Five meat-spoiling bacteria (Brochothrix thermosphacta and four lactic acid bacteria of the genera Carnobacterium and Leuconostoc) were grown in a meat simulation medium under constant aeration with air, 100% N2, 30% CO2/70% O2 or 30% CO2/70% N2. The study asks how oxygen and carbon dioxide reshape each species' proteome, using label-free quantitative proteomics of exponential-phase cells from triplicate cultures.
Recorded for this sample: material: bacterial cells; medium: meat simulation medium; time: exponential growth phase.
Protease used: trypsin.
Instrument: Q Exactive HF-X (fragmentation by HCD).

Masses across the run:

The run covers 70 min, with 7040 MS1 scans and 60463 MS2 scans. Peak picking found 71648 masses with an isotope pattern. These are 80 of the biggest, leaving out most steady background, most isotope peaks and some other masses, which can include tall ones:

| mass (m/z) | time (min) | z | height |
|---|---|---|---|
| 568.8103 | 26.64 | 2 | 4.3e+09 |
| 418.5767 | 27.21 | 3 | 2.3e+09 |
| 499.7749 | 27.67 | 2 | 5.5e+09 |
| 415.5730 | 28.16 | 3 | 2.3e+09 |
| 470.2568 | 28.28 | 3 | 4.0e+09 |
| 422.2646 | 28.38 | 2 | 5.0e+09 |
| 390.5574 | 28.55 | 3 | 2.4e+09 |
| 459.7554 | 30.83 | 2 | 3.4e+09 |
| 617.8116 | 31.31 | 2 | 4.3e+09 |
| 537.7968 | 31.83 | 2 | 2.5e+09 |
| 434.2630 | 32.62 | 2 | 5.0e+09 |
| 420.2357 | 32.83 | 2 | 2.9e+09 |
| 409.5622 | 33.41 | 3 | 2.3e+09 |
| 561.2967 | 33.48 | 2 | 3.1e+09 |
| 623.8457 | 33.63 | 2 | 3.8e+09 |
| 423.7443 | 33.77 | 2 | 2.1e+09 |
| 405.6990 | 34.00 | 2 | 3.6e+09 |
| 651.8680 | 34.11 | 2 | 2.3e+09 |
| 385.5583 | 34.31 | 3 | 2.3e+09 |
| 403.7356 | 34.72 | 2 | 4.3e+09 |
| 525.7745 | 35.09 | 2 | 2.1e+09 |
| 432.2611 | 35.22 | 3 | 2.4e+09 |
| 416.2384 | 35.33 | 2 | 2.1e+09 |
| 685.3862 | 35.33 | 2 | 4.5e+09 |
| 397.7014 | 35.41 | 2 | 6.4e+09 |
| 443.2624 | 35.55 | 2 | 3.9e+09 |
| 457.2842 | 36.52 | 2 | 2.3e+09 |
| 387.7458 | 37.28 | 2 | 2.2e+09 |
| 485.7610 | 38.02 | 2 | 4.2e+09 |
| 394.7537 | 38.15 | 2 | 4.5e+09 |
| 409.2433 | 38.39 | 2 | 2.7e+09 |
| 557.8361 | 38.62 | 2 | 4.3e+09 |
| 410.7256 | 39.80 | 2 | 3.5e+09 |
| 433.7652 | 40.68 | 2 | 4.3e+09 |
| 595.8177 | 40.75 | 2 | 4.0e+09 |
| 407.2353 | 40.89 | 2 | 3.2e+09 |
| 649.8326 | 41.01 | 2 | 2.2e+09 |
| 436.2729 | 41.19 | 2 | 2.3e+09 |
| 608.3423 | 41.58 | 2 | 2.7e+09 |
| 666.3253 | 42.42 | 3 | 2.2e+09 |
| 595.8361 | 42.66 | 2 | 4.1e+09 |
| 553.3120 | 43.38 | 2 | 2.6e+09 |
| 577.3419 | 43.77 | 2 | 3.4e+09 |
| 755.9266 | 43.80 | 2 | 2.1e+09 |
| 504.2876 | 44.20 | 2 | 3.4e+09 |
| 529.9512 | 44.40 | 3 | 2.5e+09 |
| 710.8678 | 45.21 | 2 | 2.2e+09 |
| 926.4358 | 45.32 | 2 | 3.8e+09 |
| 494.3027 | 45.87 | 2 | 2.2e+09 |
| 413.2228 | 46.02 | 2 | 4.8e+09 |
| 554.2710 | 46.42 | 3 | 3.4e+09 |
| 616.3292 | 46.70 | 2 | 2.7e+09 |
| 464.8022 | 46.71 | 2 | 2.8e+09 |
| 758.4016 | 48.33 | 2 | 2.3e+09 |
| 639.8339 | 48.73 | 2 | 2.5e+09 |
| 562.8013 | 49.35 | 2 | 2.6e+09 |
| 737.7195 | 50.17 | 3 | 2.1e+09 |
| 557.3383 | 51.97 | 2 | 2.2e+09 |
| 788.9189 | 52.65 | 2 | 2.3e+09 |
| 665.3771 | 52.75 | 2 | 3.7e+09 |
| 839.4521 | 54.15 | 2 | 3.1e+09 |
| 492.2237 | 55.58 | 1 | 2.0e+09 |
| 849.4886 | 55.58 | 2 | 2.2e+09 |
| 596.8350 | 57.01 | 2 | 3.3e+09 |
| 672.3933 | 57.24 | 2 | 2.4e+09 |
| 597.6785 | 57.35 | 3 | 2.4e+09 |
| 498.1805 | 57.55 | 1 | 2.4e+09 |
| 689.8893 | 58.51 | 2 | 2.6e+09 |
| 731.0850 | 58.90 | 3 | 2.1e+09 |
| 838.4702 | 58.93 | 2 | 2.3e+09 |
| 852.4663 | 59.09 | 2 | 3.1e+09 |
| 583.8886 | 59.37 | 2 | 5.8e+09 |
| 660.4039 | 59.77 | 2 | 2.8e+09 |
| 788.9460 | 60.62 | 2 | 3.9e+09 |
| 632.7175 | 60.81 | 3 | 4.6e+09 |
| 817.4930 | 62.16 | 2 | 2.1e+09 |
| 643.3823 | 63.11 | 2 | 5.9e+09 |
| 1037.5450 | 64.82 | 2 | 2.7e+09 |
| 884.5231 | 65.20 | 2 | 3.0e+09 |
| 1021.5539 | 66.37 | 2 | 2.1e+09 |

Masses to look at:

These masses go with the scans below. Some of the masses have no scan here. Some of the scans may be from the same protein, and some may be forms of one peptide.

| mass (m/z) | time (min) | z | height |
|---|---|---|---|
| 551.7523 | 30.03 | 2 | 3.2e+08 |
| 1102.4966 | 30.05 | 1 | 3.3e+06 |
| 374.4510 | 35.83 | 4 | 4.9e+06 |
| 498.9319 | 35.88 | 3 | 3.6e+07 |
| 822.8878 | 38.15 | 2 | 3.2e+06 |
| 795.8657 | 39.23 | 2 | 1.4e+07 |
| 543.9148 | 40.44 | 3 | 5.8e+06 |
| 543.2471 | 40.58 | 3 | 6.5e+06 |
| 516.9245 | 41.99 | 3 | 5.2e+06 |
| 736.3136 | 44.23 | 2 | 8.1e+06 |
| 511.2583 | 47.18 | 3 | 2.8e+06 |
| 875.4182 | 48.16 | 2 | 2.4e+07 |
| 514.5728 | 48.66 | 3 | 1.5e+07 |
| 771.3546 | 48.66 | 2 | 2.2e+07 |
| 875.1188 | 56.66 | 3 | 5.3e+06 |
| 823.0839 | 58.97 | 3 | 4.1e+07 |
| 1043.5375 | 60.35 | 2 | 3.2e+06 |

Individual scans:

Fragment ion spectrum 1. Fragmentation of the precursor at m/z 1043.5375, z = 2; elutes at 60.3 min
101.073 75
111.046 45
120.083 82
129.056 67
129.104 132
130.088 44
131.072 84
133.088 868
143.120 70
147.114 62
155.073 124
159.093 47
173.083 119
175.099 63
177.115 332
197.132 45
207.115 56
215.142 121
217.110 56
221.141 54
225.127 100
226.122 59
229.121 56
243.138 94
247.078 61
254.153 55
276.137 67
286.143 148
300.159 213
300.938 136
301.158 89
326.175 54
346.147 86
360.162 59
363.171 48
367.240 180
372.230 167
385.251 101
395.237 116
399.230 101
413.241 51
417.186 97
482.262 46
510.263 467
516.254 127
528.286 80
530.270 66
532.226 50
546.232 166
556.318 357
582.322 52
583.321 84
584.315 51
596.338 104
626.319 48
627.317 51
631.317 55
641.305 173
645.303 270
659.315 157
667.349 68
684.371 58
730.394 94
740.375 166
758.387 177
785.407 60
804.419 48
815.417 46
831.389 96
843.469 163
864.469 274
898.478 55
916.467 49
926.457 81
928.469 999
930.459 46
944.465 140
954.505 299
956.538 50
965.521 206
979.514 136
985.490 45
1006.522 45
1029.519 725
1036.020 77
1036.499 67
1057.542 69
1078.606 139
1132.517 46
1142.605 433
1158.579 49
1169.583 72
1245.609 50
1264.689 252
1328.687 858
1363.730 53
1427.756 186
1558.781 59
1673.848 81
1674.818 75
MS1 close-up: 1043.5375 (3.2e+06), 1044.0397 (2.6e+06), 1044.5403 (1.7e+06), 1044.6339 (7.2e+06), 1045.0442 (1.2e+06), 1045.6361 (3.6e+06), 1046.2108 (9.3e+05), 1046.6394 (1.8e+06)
Peak assignments: 928.47 -> y8; 1328.69 -> y11; 1029.52 -> y9; 510.26 -> b5-H2O; 1142.61 -> y10; 556.32 -> y5; 864.47 -> y8-CH4SO; 1264.69 -> y11-CH4SO; 300.16 -> b3; 965.52 -> y9-CH4SO; 1427.76 -> y12; 758.39 -> b7; 641.31 -> b6-H2O; 372.23 -> y3; 740.38 -> b7-H2O; 659.32 -> b6; 286.14 -> int(GID); 944.47 -> b8; 1078.61 -> y10-CH4SO; 129.10 -> y1-H2O; 215.14 -> a2; 395.24 -> b4-H2O; 385.25 -> a4; 399.23 -> int(LGID); 225.13 -> b2-H2O; 417.19 -> int(GIDM); 730.39 -> a7; 243.14 -> b2; 346.15 -> int(DMV); 1673.85 -> y14; 926.46 -> b8-H2O; 101.07 -> imm. Q; 1057.54 -> b9; 667.35 -> y6-NH3; 147.11 -> y1; 247.08 -> int(DM); 1558.78 -> y13; 226.12 -> int(QP); 360.16 -> int(IDM); 684.37 -> y6; 229.12 -> int(ID); 631.32 -> a6; 413.24 -> b4; 532.23 -> int(DMVW); 916.47 -> a8; 159.09 -> imm. W; 130.09 -> y1-NH3
Interpretation: ELGIDMVWLTPM[Oxidation]QPSPQK
Confidence: 0.99
From: Alpha,alpha-phosphotrehalase (treC, A0A1D2LT62)

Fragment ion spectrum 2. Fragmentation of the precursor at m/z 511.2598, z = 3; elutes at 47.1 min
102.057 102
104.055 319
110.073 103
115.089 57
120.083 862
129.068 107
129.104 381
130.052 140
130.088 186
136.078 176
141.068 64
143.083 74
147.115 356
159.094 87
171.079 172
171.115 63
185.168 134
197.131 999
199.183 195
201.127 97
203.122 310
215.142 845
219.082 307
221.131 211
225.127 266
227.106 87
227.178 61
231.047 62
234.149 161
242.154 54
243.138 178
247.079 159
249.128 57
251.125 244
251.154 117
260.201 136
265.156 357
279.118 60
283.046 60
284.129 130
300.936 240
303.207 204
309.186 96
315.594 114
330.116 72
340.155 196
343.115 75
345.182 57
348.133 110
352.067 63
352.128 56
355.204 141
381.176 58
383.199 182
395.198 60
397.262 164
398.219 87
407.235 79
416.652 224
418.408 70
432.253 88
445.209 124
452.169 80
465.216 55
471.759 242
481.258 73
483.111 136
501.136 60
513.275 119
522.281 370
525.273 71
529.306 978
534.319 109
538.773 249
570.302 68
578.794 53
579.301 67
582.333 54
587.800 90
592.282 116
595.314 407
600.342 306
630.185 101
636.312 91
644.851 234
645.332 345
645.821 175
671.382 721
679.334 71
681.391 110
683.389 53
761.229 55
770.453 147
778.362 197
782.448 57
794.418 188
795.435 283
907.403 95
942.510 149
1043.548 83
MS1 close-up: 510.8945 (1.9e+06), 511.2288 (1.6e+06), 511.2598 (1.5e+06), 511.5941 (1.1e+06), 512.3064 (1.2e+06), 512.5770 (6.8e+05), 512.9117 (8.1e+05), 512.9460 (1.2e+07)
Peak assignments: 120.08 -> imm. F; 215.14 -> a2; 129.10 -> y1-H2O; 522.28 -> y8++; 147.12 -> y1; 104.06 -> imm. M; 795.44 -> y6; 225.13 -> b2-H2O; 471.76 -> y7++; 340.16 -> b3-H2O; 130.09 -> y1-NH3; 243.14 -> b2; 397.26 -> y3; 942.51 -> y7; 260.20 -> y2; 513.28 -> y8-H2O++; 681.39 -> y5; 534.32 -> y4; 110.07 -> imm. H; 102.06 -> a1; 636.31 -> y10-H2O++; 587.80 -> y9++; 398.22 -> y6++; 1043.55 -> y8; 579.30 -> y9-H2O++ 13C; 578.79 -> y9-H2O++
Interpretation: ELDMTFNFHHLK
Confidence: 0.99
From: Alpha,alpha-phosphotrehalase (treC, A0A1D2LT62)

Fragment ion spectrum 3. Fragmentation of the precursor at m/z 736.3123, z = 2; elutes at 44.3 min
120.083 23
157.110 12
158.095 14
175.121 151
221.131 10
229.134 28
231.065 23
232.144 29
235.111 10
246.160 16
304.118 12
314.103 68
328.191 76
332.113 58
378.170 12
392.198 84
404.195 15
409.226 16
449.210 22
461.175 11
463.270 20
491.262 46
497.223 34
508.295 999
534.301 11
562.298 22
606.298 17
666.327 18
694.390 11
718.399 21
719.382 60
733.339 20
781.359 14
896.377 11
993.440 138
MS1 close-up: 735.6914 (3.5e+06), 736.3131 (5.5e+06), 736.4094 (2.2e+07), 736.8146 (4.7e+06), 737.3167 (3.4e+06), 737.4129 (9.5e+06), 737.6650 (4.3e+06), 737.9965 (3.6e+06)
Peak assignments: 175.12 -> y1; 993.44 -> y9; 314.10 -> b3-H2O; 332.11 -> b3; 497.22 -> y9++; 232.14 -> y2; 120.08 -> imm. F; 231.07 -> b2; 666.33 -> y6; 404.20 -> y4; 158.10 -> y1-NH3; 781.36 -> y7; 157.11 -> y1-H2O; 378.17 -> int(DYV); 304.12 -> a3; 461.18 -> b4-H2O
Interpretation: DDTFPDDYVGDGR
Confidence: 0.99
From: Alpha,alpha-phosphotrehalase (treC, A0A1D2LT62)

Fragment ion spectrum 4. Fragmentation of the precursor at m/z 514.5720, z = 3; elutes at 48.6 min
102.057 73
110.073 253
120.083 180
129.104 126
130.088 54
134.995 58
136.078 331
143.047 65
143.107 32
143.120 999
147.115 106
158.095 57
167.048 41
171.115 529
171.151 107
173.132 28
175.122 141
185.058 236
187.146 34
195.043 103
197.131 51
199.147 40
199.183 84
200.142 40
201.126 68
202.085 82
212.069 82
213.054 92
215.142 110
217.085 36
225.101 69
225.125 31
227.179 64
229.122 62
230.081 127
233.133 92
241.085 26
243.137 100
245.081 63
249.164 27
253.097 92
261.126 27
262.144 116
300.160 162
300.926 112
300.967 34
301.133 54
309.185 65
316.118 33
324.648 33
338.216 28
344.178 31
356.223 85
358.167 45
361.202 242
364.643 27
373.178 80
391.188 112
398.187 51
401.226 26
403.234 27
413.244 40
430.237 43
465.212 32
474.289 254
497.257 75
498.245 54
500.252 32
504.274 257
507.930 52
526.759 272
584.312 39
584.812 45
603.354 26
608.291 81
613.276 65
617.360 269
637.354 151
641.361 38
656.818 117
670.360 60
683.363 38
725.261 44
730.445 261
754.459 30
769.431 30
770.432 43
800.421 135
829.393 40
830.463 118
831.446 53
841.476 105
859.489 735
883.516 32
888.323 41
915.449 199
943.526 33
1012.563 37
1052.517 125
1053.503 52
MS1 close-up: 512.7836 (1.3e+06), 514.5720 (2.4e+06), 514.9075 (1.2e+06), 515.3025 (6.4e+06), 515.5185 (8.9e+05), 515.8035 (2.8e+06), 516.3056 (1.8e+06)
Peak assignments: 136.08 -> imm. Y; 526.76 -> y7++; 474.29 -> y3; 110.07 -> imm. H; 361.20 -> y2; 915.45 -> y6; 637.35 -> y4; 175.12 -> y1; 800.42 -> y5; 230.08 -> b2; 1052.52 -> y7; 656.82 -> y9++; 213.05 -> b2-NH3; 202.09 -> a2; 212.07 -> b2-H2O; 608.29 -> y8++; 158.10 -> y1-NH3; 398.19 -> int(PYH); 725.26 -> b6-NH3; 888.32 -> b7-NH3; 344.18 -> y2-NH3
Interpretation: DNPYHDYYIWR
Confidence: 0.99
From: Alpha,alpha-phosphotrehalase (treC, A0A1D2LT62)

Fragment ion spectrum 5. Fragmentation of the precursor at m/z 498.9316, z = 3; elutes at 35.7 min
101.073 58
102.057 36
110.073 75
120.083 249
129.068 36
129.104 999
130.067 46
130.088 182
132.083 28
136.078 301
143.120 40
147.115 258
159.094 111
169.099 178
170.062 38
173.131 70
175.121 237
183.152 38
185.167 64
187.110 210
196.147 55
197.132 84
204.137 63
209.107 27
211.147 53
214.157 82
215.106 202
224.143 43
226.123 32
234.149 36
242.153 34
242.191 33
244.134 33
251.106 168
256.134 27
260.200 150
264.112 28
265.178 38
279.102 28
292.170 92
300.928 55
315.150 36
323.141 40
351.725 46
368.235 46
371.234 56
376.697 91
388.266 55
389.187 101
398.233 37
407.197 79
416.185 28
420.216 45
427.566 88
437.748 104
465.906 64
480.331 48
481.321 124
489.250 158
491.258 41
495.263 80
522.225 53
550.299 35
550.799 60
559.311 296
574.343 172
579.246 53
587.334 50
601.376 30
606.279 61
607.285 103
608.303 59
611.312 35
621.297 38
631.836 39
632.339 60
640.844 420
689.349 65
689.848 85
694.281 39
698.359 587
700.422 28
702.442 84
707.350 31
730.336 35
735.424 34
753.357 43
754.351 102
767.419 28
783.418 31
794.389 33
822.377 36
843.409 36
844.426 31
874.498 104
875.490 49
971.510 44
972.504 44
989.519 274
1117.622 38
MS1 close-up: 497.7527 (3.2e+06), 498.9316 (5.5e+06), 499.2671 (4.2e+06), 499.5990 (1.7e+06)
Peak assignments: 129.10 -> y1-H2O; 698.36 -> y11++; 640.84 -> y10++; 136.08 -> imm. Y; 559.31 -> y9++; 989.52 -> y8; 147.12 -> y1; 187.11 -> a2; 215.11 -> b2; 130.09 -> y1-NH3; 574.34 -> y4; 251.11 -> int(DY-CO); 260.20 -> y2; 159.09 -> imm. W; 437.75 -> y7++; 874.50 -> y7; 292.17 -> int(YK); 427.57 -> y10+++; 689.85 -> y11-NH3++; 702.44 -> y5; 214.16 -> int(QL-CO); 495.26 -> y8++; 407.20 -> int(DYK); 689.35 -> y11-H2O++; 465.91 -> y11+++; 550.80 -> y9-NH3++; 101.07 -> imm. Q; 371.23 -> y3-NH3; 522.23 -> int(DYKD); 351.73 -> y5++; 971.51 -> y8-H2O; 631.84 -> y10-H2O++; 621.30 -> b5; 1117.62 -> y9; 315.15 -> int(WQ); 242.15 -> int(QL); 242.19 -> y2-H2O; 244.13 -> int(KD); 416.19 -> int(KDGD); 279.10 -> int(DY)
Interpretation: VDYKDGDKWQLK
Confidence: 0.99
From: Alpha,alpha-phosphotrehalase (treC, A0A1D2LT62)

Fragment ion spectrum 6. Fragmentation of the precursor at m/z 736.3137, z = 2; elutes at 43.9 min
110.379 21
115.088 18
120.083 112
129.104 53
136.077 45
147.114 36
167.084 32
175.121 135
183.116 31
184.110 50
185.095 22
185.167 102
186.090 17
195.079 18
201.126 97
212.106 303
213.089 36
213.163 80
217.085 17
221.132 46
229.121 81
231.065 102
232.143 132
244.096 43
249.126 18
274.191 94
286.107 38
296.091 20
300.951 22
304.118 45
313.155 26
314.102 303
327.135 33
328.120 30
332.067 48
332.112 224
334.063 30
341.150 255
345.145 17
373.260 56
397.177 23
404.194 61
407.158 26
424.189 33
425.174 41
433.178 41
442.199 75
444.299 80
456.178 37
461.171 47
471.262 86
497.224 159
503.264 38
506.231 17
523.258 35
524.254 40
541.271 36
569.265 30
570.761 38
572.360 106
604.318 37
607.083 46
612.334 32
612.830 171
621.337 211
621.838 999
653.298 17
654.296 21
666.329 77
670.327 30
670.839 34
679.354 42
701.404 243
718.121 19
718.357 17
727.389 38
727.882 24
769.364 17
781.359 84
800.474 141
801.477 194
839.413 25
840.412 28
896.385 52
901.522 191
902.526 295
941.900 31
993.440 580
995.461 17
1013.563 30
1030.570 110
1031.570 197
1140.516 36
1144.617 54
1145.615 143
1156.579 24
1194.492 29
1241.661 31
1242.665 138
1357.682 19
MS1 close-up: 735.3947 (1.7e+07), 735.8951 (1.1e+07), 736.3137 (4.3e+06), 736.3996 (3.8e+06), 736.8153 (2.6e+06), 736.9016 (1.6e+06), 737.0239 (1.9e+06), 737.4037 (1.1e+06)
Same precursor as scan 3 and at about the same time. Recurring here: that scan's b3, y1, y2, y4, y6, y7, y9 and y9++.
Peak assignments: 993.44 -> y9; 314.10 -> b3-H2O; 332.11 -> b3; 497.22 -> y9++; 175.12 -> y1; 232.14 -> y2; 120.08 -> imm. F; 231.07 -> b2; 781.36 -> y7; 666.33 -> y6; 404.19 -> y4; 896.39 -> y8; 461.17 -> b4-H2O; 136.08 -> imm. Y; 304.12 -> a3; 503.26 -> y5; 570.76 -> y10++; 1140.52 -> y10; 328.12 -> int(PDD)
Interpretation: DDTFPDDYVGDGR
Confidence: 0.99
From: Alpha,alpha-phosphotrehalase (treC, A0A1D2LT62)
Another precursor seems to contribute: IDPNETVEQAVVR, charge 2, m/z 735.39; its peaks: 229.12 -> b2; 274.19 -> y2; 373.26 -> y3; 444.30 -> y4; 569.27 -> b5; 572.36 -> y5; 701.40 -> y6; 800.47 -> y7; 901.52 -> y8; 1030.57 -> y9; 1144.62 -> y10; 1241.66 -> y11

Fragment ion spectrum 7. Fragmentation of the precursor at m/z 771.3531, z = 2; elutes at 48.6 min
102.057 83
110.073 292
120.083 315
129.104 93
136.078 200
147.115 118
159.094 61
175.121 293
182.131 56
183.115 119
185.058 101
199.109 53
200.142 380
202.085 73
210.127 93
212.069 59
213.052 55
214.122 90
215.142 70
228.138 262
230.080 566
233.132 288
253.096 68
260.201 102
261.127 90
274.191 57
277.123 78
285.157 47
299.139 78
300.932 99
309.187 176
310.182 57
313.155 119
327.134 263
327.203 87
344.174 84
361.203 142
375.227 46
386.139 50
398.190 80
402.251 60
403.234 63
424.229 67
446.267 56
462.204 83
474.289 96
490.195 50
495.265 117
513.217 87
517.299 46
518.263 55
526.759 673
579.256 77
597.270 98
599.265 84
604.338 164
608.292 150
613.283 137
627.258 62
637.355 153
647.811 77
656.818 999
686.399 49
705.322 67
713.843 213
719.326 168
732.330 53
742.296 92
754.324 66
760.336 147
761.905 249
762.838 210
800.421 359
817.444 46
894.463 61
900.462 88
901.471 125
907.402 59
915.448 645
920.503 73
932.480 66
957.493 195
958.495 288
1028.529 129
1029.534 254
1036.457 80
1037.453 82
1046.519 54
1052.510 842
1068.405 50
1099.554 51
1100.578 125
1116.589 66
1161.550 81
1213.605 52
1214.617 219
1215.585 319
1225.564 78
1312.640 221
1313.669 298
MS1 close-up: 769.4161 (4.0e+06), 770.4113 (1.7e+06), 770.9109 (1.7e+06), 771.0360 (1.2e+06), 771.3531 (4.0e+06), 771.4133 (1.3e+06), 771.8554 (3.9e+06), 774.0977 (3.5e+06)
The same neutral mass as scan 4, in a different charge state and at about the same time. Recurring here: that scan's y3, y4, y5, y6, y7, y7++, y8++ and y9++.
Peak assignments: 656.82 -> y9++; 1052.51 -> y7; 526.76 -> y7++; 915.45 -> y6; 230.08 -> b2; 800.42 -> y5; 1215.59 -> y8; 175.12 -> y1; 110.07 -> imm. H; 233.13 -> int(PY-CO); 327.13 -> b3; 1312.64 -> y9; 713.84 -> y10++; 762.84 -> p-NH3++; 136.08 -> imm. Y; 637.36 -> y4; 608.29 -> y8++; 361.20 -> y2; 474.29 -> y3; 742.30 -> b6; 261.13 -> int(PY); 513.22 -> int(PYHD); 344.17 -> y2-NH3; 599.27 -> a5; 462.20 -> a4; 398.19 -> int(PYH); 299.14 -> a3; 647.81 -> y9-H2O++; 202.09 -> a2; 253.10 -> int(HD); 705.32 -> y10-NH3++; 627.26 -> b5; 159.09 -> imm. W; 212.07 -> b2-H2O; 213.05 -> b2-NH3; 490.20 -> b4
Interpretation: DNPYHDYYIWR
Confidence: 0.99
From: Alpha,alpha-phosphotrehalase (treC, A0A1D2LT62)
Another precursor seems to contribute: QVVNAAGPWVDEVR, charge 2, m/z 770.41; its peaks: 228.14 -> b2; 274.19 -> y2; 403.23 -> y3; 518.26 -> y4; 957.49 -> y8; 1028.53 -> y9; 1213.61 -> y11

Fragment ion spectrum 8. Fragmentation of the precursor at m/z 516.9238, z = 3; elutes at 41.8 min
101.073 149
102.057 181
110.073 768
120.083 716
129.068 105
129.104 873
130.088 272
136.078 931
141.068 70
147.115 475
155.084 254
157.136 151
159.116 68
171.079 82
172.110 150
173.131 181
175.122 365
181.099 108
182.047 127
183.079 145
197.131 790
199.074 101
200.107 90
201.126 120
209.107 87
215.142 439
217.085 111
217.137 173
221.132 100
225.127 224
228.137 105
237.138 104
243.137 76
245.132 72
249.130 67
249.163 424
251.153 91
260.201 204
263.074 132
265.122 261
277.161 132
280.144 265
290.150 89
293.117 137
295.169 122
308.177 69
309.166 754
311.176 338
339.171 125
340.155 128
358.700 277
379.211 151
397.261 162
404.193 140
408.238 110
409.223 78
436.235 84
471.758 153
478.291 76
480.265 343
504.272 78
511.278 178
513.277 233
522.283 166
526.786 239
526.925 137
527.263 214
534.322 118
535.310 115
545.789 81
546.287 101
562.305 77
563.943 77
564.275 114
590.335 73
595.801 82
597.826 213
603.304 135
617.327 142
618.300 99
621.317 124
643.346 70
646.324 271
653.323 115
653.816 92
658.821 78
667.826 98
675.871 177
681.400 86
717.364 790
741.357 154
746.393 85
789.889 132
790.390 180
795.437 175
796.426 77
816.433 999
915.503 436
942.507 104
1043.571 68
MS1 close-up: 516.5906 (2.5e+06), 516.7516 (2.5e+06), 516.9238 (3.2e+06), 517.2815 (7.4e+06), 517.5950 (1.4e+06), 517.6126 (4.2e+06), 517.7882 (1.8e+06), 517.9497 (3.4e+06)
Peak assignments: 129.10 -> y1-H2O; 110.07 -> imm. H; 120.08 -> imm. F; 147.12 -> y1; 215.14 -> a2; 130.09 -> y1-NH3; 513.28 -> y8-H2O++; 225.13 -> b2-H2O; 260.20 -> y2; 102.06 -> a1; 795.44 -> y6; 522.28 -> y8++; 397.26 -> y3; 471.76 -> y7++; 340.16 -> b3-H2O; 534.32 -> y4; 942.51 -> y7; 681.40 -> y5; 595.80 -> y9++; 243.14 -> b2
Interpretation: ELDM[Oxidation]TFNFHHLK as its M+1 isotope
Confidence: 0.99
From: Alpha,alpha-phosphotrehalase (treC, A0A1D2LT62)

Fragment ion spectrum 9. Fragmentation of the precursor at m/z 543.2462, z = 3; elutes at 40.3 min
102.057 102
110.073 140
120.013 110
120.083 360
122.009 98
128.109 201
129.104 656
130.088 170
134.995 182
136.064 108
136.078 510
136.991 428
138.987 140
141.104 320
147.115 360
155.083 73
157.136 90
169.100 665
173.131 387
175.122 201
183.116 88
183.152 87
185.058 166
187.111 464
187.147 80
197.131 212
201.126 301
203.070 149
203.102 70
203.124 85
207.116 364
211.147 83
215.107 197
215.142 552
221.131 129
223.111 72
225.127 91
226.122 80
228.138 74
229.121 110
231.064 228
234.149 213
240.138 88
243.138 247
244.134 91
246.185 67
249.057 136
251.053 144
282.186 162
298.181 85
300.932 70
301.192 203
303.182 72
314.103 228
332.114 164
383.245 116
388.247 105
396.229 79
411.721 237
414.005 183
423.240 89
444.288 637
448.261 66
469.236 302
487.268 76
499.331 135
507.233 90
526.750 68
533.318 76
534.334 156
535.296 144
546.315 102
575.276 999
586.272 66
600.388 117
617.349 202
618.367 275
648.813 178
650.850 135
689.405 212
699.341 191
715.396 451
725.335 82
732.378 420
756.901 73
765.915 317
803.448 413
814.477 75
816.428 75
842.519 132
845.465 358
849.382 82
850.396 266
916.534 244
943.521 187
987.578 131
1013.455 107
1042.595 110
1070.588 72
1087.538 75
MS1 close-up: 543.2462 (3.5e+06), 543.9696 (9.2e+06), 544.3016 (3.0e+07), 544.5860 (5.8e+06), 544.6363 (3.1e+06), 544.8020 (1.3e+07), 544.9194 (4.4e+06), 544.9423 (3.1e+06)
Relative to scan 6, this peptide measures about 156.10 Da heavier. The peaks in common include scan 6's b2, b3 and y1. Shifted by that mass, divided by the ion's charge: scan 6's y2 to 388.25 (y3 here), y9++ to 575.28 (y10++ here), y10++ to 648.81 (y11++ here).
Peak assignments: 575.28 -> y10++; 136.08 -> imm. Y; 120.08 -> imm. F; 469.24 -> y8++; 243.14 -> y4-H2O++; 411.72 -> y7++; 314.10 -> b3-H2O; 231.06 -> b2; 175.12 -> y1; 699.34 -> y12++; 648.81 -> y11++; 332.11 -> b3; 203.07 -> a2; 388.25 -> y3; 526.75 -> y9++
Interpretation: DDTFPDDYVGDGRR
Confidence: 0.99
From: Alpha,alpha-phosphotrehalase (treC, A0A1D2LT62)

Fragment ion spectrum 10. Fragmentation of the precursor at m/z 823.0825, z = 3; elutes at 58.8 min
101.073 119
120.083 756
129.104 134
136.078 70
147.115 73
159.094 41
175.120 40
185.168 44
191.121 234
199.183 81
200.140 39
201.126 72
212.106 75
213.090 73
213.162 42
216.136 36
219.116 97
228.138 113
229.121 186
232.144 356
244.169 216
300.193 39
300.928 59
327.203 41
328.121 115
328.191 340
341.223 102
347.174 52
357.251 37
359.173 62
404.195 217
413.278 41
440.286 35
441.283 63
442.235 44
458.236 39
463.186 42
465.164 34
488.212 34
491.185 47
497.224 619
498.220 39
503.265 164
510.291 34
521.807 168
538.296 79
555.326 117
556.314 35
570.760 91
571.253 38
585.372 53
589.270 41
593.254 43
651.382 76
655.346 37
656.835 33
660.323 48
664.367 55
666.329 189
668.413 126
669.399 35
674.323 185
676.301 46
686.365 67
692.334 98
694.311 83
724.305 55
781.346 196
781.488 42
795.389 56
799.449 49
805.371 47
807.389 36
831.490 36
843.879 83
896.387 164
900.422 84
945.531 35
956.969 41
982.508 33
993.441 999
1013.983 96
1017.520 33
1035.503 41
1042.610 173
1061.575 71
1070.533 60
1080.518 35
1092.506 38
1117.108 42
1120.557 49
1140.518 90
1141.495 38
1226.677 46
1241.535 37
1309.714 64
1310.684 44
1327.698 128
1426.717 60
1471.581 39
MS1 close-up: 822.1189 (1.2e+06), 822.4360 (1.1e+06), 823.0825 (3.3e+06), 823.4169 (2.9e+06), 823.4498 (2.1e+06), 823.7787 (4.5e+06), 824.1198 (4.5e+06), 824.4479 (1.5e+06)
Relative to scan 6, this peptide measures about 995.61 Da heavier. Shared peaks include scan 6's y4, y5, y6, y8, y9, y9++, y10 and y10++. Moved by the same mass: that scan's b2 to 1226.68 (b11 here).
Peak assignments: 993.44 -> y9; 120.08 -> imm. F; 497.22 -> y9++; 232.14 -> y2; 328.19 -> b3; 404.20 -> y4; 666.33 -> y6; 229.12 -> b2; 503.27 -> y5; 896.39 -> y8; 668.41 -> b6; 555.33 -> b5; 328.12 -> int(PDD); 228.14 -> int(IN); 341.22 -> int(INL); 1013.98 -> y18++; 570.76 -> y10++; 1140.52 -> y10; 900.42 -> y16++; 843.88 -> y15++; 538.30 -> b5-NH3; 651.38 -> b6-NH3; 213.09 -> int(PD); 201.13 -> a2; 136.08 -> imm. Y; 1309.71 -> b12-H2O; 1070.53 -> y19++; 664.37 -> b12++; 347.17 -> y3; 491.19 -> int(PDDY); 1226.68 -> b11; 442.24 -> int(DVIN); 185.17 -> int(VI-CO); 213.16 -> int(VI); 781.49 -> b7; 956.97 -> y17++; 175.12 -> y1; 200.14 -> int(IN-CO); 300.19 -> a3; 216.14 -> int(SK)
Interpretation: LDVINLISKDDTFPDDYVGDGR
Confidence: 0.99
From: Alpha,alpha-phosphotrehalase (treC, A0A1D2LT62)
Another precursor seems to contribute: AFQGTLLAHTDGDVPNFVVEIPK, charge 3, m/z 823.45; its peaks: 147.12 -> y1; 219.12 -> b2; 244.17 -> y2; 357.25 -> y3; 585.37 -> y5; 1042.61 -> y9; 1426.72 -> b14

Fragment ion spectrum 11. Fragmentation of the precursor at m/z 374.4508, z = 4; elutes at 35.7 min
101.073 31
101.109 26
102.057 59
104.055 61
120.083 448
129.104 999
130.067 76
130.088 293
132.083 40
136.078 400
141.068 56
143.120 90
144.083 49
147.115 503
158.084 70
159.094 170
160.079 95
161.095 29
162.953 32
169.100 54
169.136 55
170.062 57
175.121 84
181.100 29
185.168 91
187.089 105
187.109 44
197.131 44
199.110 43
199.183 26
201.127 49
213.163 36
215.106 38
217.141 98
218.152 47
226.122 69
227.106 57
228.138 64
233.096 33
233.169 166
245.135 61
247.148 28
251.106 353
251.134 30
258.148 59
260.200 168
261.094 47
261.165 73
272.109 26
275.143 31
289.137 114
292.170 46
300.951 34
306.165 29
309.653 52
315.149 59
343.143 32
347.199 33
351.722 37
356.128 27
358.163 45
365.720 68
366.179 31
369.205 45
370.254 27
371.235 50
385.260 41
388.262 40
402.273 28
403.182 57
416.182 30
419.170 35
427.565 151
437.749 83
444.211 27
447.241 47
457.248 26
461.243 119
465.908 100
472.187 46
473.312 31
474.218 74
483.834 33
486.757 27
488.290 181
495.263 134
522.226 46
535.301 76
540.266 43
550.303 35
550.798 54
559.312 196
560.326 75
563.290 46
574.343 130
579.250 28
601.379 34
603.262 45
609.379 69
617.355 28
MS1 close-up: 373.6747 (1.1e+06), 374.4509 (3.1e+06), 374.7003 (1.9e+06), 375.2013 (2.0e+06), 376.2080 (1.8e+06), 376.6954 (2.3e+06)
Same neutral mass as scan 5, in a different charge state and at about the same time. Shared peaks include scan 5's y2, y4, y5++, y7++, y8++, y9++, y10+++ and y11+++.
Peak assignments: 129.10 -> y1-H2O; 147.12 -> y1; 136.08 -> imm. Y; 130.09 -> y1-NH3; 559.31 -> y9++; 159.09 -> imm. W; 260.20 -> y2; 427.57 -> y10+++; 495.26 -> y8++; 574.34 -> y4; 465.91 -> y11+++; 437.75 -> y7++; 550.80 -> y9-NH3++; 371.24 -> y3-NH3; 292.17 -> y7+++; 522.23 -> int(DYKD); 187.11 -> a2; 388.26 -> y3; 215.11 -> b2; 351.72 -> y5++; 550.30 -> y9-H2O++; 101.07 -> imm. Q; 416.18 -> int(KDGD); 101.11 -> imm. K
Interpretation: VDYKDGDKWQLK
Confidence: 0.99
From: Alpha,alpha-phosphotrehalase (treC, A0A1D2LT62)

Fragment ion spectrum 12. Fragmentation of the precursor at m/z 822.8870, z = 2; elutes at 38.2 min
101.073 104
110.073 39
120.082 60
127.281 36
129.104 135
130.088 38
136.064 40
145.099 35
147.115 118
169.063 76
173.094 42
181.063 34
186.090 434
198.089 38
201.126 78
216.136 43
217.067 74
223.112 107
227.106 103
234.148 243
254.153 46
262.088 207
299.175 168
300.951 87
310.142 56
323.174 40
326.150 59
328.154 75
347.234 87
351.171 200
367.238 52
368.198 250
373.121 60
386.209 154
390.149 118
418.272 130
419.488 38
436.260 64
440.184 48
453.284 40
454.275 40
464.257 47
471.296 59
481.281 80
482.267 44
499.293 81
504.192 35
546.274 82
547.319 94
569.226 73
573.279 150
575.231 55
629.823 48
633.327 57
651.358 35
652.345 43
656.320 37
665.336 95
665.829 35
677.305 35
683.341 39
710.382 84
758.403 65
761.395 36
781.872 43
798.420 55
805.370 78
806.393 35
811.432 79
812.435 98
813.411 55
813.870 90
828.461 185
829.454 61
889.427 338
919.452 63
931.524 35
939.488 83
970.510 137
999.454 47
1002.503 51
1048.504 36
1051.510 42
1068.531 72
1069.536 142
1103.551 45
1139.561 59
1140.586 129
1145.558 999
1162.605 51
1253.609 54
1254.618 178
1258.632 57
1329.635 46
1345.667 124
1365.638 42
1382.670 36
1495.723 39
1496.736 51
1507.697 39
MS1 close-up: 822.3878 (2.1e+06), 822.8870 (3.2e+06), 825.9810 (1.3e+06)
Peak assignments: 889.43 -> y7; 234.15 -> y2; 129.10 -> y1-H2O; 147.12 -> y1; 101.07 -> imm. Q; 665.34 -> y11++; 813.87 -> p-H2O++; 546.27 -> y4-H2O; 169.06 -> b2-H2O; 1002.50 -> y8; 1103.55 -> y9; 216.14 -> y2-H2O; 130.09 -> y1-NH3; 656.32 -> y11-H2O++
Interpretation: EGEPETLPNNW[Oxidation]QSK
Confidence: 0.35
From: Alpha,alpha-phosphotrehalase (treC, A0A1D2LT62), if the peptide is right

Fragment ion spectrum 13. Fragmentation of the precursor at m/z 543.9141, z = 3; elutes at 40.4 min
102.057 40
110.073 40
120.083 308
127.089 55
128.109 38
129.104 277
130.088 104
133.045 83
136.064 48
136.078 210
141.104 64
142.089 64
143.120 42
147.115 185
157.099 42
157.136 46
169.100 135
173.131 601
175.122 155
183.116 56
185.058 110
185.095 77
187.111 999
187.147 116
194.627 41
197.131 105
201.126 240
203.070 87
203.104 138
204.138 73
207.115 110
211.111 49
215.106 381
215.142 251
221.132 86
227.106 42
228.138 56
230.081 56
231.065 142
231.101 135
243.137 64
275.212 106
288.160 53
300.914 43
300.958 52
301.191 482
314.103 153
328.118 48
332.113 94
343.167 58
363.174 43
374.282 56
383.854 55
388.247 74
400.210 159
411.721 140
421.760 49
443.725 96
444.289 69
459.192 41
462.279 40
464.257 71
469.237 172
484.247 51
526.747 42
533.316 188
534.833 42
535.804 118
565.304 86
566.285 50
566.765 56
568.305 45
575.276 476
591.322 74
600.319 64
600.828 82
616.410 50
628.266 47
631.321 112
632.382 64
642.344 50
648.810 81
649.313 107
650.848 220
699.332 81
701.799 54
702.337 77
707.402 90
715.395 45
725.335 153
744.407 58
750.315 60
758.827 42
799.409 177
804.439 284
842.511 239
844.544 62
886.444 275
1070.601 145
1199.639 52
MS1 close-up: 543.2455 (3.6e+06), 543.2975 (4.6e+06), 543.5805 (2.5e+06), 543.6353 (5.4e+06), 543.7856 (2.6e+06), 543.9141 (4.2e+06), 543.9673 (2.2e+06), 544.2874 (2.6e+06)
Peak assignments: 575.28 -> y10++; 120.08 -> imm. F; 136.08 -> imm. Y; 469.24 -> y8++; 175.12 -> y1; 314.10 -> b3-H2O; 231.07 -> b2; 411.72 -> y7++; 649.31 -> y11++ 13C; 332.11 -> b3; 203.07 -> a2; 648.81 -> y11++; 699.33 -> y12++; 388.25 -> y3; 243.14 -> y4-H2O++; 230.08 -> int(GDG); 566.77 -> y10-NH3++; 642.34 -> y6-NH3; 328.12 -> int(PDD); 526.75 -> y9++; 194.63 -> y3++
Interpretation: DDTFPDDYVGDGRR as its M+2 isotope
Confidence: 0.99
From: Alpha,alpha-phosphotrehalase (treC, A0A1D2LT62)

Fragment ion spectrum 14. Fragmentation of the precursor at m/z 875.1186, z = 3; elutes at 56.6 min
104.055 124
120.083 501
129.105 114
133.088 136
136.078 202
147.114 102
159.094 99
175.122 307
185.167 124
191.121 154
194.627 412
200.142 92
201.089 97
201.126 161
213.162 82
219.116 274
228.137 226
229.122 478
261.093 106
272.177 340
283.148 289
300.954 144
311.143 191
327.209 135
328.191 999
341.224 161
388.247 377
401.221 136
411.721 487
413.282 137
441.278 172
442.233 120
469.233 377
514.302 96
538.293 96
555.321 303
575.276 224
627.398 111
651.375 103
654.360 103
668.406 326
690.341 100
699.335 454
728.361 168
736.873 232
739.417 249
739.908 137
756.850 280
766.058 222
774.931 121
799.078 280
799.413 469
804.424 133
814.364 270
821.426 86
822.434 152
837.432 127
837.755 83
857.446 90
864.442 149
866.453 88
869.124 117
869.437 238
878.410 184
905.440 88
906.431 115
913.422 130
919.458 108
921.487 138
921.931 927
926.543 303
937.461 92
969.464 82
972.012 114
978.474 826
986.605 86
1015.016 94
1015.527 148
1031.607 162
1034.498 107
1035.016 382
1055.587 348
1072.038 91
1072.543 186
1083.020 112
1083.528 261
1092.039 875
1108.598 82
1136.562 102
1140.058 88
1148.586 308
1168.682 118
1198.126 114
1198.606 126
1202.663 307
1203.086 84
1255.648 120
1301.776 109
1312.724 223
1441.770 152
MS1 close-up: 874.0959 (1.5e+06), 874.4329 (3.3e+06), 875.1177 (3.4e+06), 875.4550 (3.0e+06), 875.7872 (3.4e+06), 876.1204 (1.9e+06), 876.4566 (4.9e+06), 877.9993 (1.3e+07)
Compared with scan 10, the neutral mass is about 156.11 Da heavier. Shared peaks include that scan's b2, b3, b5, b6 and y1. Moved by the same mass, divided by the ion's charge: that scan's y2 to 388.25 (y3 here), y6 to 822.43 (y7 here), y9++ to 575.28 (y10++ here), y15++ to 921.93 (y16++ here), y16++ to 978.47 (y17++ here).
Peak assignments: 328.19 -> b3; 921.93 -> y16++; 1092.04 -> y19++; 978.47 -> y17++; 120.08 -> imm. F; 411.72 -> y7++; 229.12 -> b2; 799.41 -> y21+++ 13C; 699.34 -> y12++; 194.63 -> y3++; 1035.02 -> y18++; 388.25 -> y3; 469.23 -> y8++; 668.41 -> b6; 1148.59 -> y20++; 175.12 -> y1; 555.32 -> b5; 756.85 -> y13++; 799.08 -> y21+++; 814.36 -> y14++; 1083.53 -> y19-NH3++; 869.44 -> p-NH3+++; 228.14 -> int(IN); 575.28 -> y10++; 766.06 -> y20+++; 136.08 -> imm. Y; 878.41 -> y15++; 441.28 -> b4; 201.13 -> a2; 341.22 -> int(INL); 822.43 -> y7; 413.28 -> a4; 327.21 -> int(VIN); 804.42 -> y7-H2O; 913.42 -> y16-NH3++; 185.17 -> int(VI-CO); 442.23 -> int(DVIN); 1198.13 -> y21++; 919.46 -> y8-H2O; 651.38 -> b6-NH3; 538.29 -> b5-NH3; 200.14 -> int(IN-CO); 937.46 -> y8; 1140.06 -> y20-NH3++; 969.46 -> y17-H2O++; 213.16 -> int(VI)
Interpretation: LDVINLISKDDTFPDDYVGDGRR
Confidence: 0.99
From: Alpha,alpha-phosphotrehalase (treC, A0A1D2LT62)

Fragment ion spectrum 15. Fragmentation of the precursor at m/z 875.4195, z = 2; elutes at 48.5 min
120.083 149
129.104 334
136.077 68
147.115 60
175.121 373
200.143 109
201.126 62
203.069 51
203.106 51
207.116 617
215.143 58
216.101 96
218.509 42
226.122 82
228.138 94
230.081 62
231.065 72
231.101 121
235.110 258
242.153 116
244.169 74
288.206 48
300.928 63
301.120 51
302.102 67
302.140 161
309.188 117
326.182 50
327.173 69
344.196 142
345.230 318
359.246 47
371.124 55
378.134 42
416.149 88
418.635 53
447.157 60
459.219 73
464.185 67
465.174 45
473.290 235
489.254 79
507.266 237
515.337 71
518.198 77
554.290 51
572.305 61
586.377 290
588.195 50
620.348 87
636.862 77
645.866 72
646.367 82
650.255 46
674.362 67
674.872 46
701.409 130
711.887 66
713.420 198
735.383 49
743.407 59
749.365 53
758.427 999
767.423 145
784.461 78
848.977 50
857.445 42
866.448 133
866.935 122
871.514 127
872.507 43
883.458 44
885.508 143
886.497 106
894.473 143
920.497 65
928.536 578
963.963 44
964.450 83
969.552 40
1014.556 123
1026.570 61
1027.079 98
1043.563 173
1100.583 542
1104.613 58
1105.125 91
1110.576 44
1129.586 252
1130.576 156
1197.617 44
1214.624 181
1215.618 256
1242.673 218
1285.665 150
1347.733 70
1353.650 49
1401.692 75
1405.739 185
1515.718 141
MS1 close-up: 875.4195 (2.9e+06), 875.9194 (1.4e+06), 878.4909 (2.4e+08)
Peak assignments: 758.43 -> y7; 207.12 -> a2; 928.54 -> y9; 1100.58 -> y11; 175.12 -> y1; 345.23 -> y3; 586.38 -> y5; 235.11 -> b2; 1215.62 -> y12 13C; 473.29 -> y4; 1214.62 -> y12; 1043.56 -> y10; 1285.67 -> y13; 120.08 -> imm. F; 1515.72 -> y15; 701.41 -> y6; 871.51 -> y8; 242.15 -> int(IQ); 228.14 -> int(GIG); 416.15 -> int(N[Deamidated]DAN); 518.20 -> b5-H2O; 231.07 -> int(N[Deamidated]D); 302.10 -> int(N[Deamidated]DA); 230.08 -> int(GDG); 447.16 -> b4-H2O; 749.37 -> y15-H2O++; 203.07 -> int(N[Deamidated]D-CO); 301.12 -> int(DAN); 288.21 -> y2; 650.26 -> b6; 465.17 -> b4; 1197.62 -> y12-NH3; 378.13 -> int(FN[Deamidated]D)
Interpretation: SFN[Deamidated]DANGDGIGDIQGIR
Confidence: 0.70
Other candidates: SFNDAN[Deamidated]GDGIGDIQGIR, probability 0.25
Positional isomers that this scan does not fully resolve.
From: Alpha,alpha-phosphotrehalase (treC, A0A1D2LT62)

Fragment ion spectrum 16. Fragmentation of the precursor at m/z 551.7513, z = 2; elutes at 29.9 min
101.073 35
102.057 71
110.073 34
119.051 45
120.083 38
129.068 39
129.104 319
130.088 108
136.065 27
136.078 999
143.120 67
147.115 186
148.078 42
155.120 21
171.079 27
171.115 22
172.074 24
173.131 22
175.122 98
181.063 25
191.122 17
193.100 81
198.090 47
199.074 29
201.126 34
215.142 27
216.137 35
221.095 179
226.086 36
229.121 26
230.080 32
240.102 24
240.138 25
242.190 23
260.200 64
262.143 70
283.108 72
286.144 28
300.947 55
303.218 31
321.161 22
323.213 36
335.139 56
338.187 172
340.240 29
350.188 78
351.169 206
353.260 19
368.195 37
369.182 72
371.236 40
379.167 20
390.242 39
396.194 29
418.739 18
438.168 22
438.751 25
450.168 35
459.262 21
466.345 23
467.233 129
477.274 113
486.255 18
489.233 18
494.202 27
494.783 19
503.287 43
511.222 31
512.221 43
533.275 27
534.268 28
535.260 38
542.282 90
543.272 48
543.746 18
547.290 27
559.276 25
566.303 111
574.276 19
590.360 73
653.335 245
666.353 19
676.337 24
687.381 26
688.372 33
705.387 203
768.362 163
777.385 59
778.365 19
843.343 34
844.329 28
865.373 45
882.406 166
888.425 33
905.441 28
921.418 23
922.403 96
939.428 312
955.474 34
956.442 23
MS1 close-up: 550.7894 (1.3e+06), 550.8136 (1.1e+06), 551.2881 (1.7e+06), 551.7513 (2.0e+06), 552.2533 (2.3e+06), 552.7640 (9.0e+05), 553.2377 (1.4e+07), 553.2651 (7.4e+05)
Peak assignments: 136.08 -> imm. Y; 939.43 -> y8; 653.34 -> y5; 221.10 -> b2; 338.19 -> y2; 882.41 -> y7; 768.36 -> y6; 467.23 -> y3; 566.30 -> y4; 175.12 -> y1; 922.40 -> y8-NH3; 193.10 -> a2; 102.06 -> imm. E; 335.14 -> b3; 865.37 -> y7-NH3; 450.17 -> b4; 201.13 -> int(VE-CO); 230.08 -> int(ND); 229.12 -> int(VE); 172.07 -> int(GN); 921.42 -> y8-H2O; 321.16 -> y2-NH3
Interpretation: YGNDSVEYR
Confidence: 0.99
From: Alpha,alpha-phosphotrehalase (treC, A0A1D2LT62)

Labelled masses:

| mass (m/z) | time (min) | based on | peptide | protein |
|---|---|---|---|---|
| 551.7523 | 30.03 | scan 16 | YGNDSVEYR | treC |
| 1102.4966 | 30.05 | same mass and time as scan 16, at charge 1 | YGNDSVEYR | treC |
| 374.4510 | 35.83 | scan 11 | VDYKDGDKWQLK | treC |
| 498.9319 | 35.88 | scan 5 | VDYKDGDKWQLK | treC |
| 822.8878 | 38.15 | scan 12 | EGEPETLPNNW[Oxidation]QSK (only a guess) | treC, if the peptide is right |
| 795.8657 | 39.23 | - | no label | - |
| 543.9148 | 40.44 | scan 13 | DDTFPDDYVGDGRR as its M+2 isotope | treC |
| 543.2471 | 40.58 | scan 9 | DDTFPDDYVGDGRR | treC |
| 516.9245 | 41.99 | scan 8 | ELDM[Oxidation]TFNFHHLK as its M+1 isotope | treC |
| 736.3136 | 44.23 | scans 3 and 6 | DDTFPDDYVGDGR | treC |
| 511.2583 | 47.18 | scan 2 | ELDMTFNFHHLK | treC |
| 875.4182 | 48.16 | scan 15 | SFN[Deamidated]DANGDGIGDIQGIR (site uncertain) | treC |
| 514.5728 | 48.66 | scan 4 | DNPYHDYYIWR | treC |
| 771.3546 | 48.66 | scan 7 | DNPYHDYYIWR | treC |
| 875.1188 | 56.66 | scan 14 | LDVINLISKDDTFPDDYVGDGRR | treC |
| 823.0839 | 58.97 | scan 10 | LDVINLISKDDTFPDDYVGDGR | treC |
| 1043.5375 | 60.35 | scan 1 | ELGIDMVWLTPM[Oxidation]QPSPQK | treC |

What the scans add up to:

- Scans 1, 2, 3, 4, 5, 6, 7, 8, 9, 10, 11, 13, 14, 15 and 16: 10 peptides of Alpha,alpha-phosphotrehalase (treC, A0A1D2LT62). These scans cover residues 18-34, 42-59, 119-129, 198-220, 269-292 and 333-341 of its 556 residues. Scan 12 may belong here too.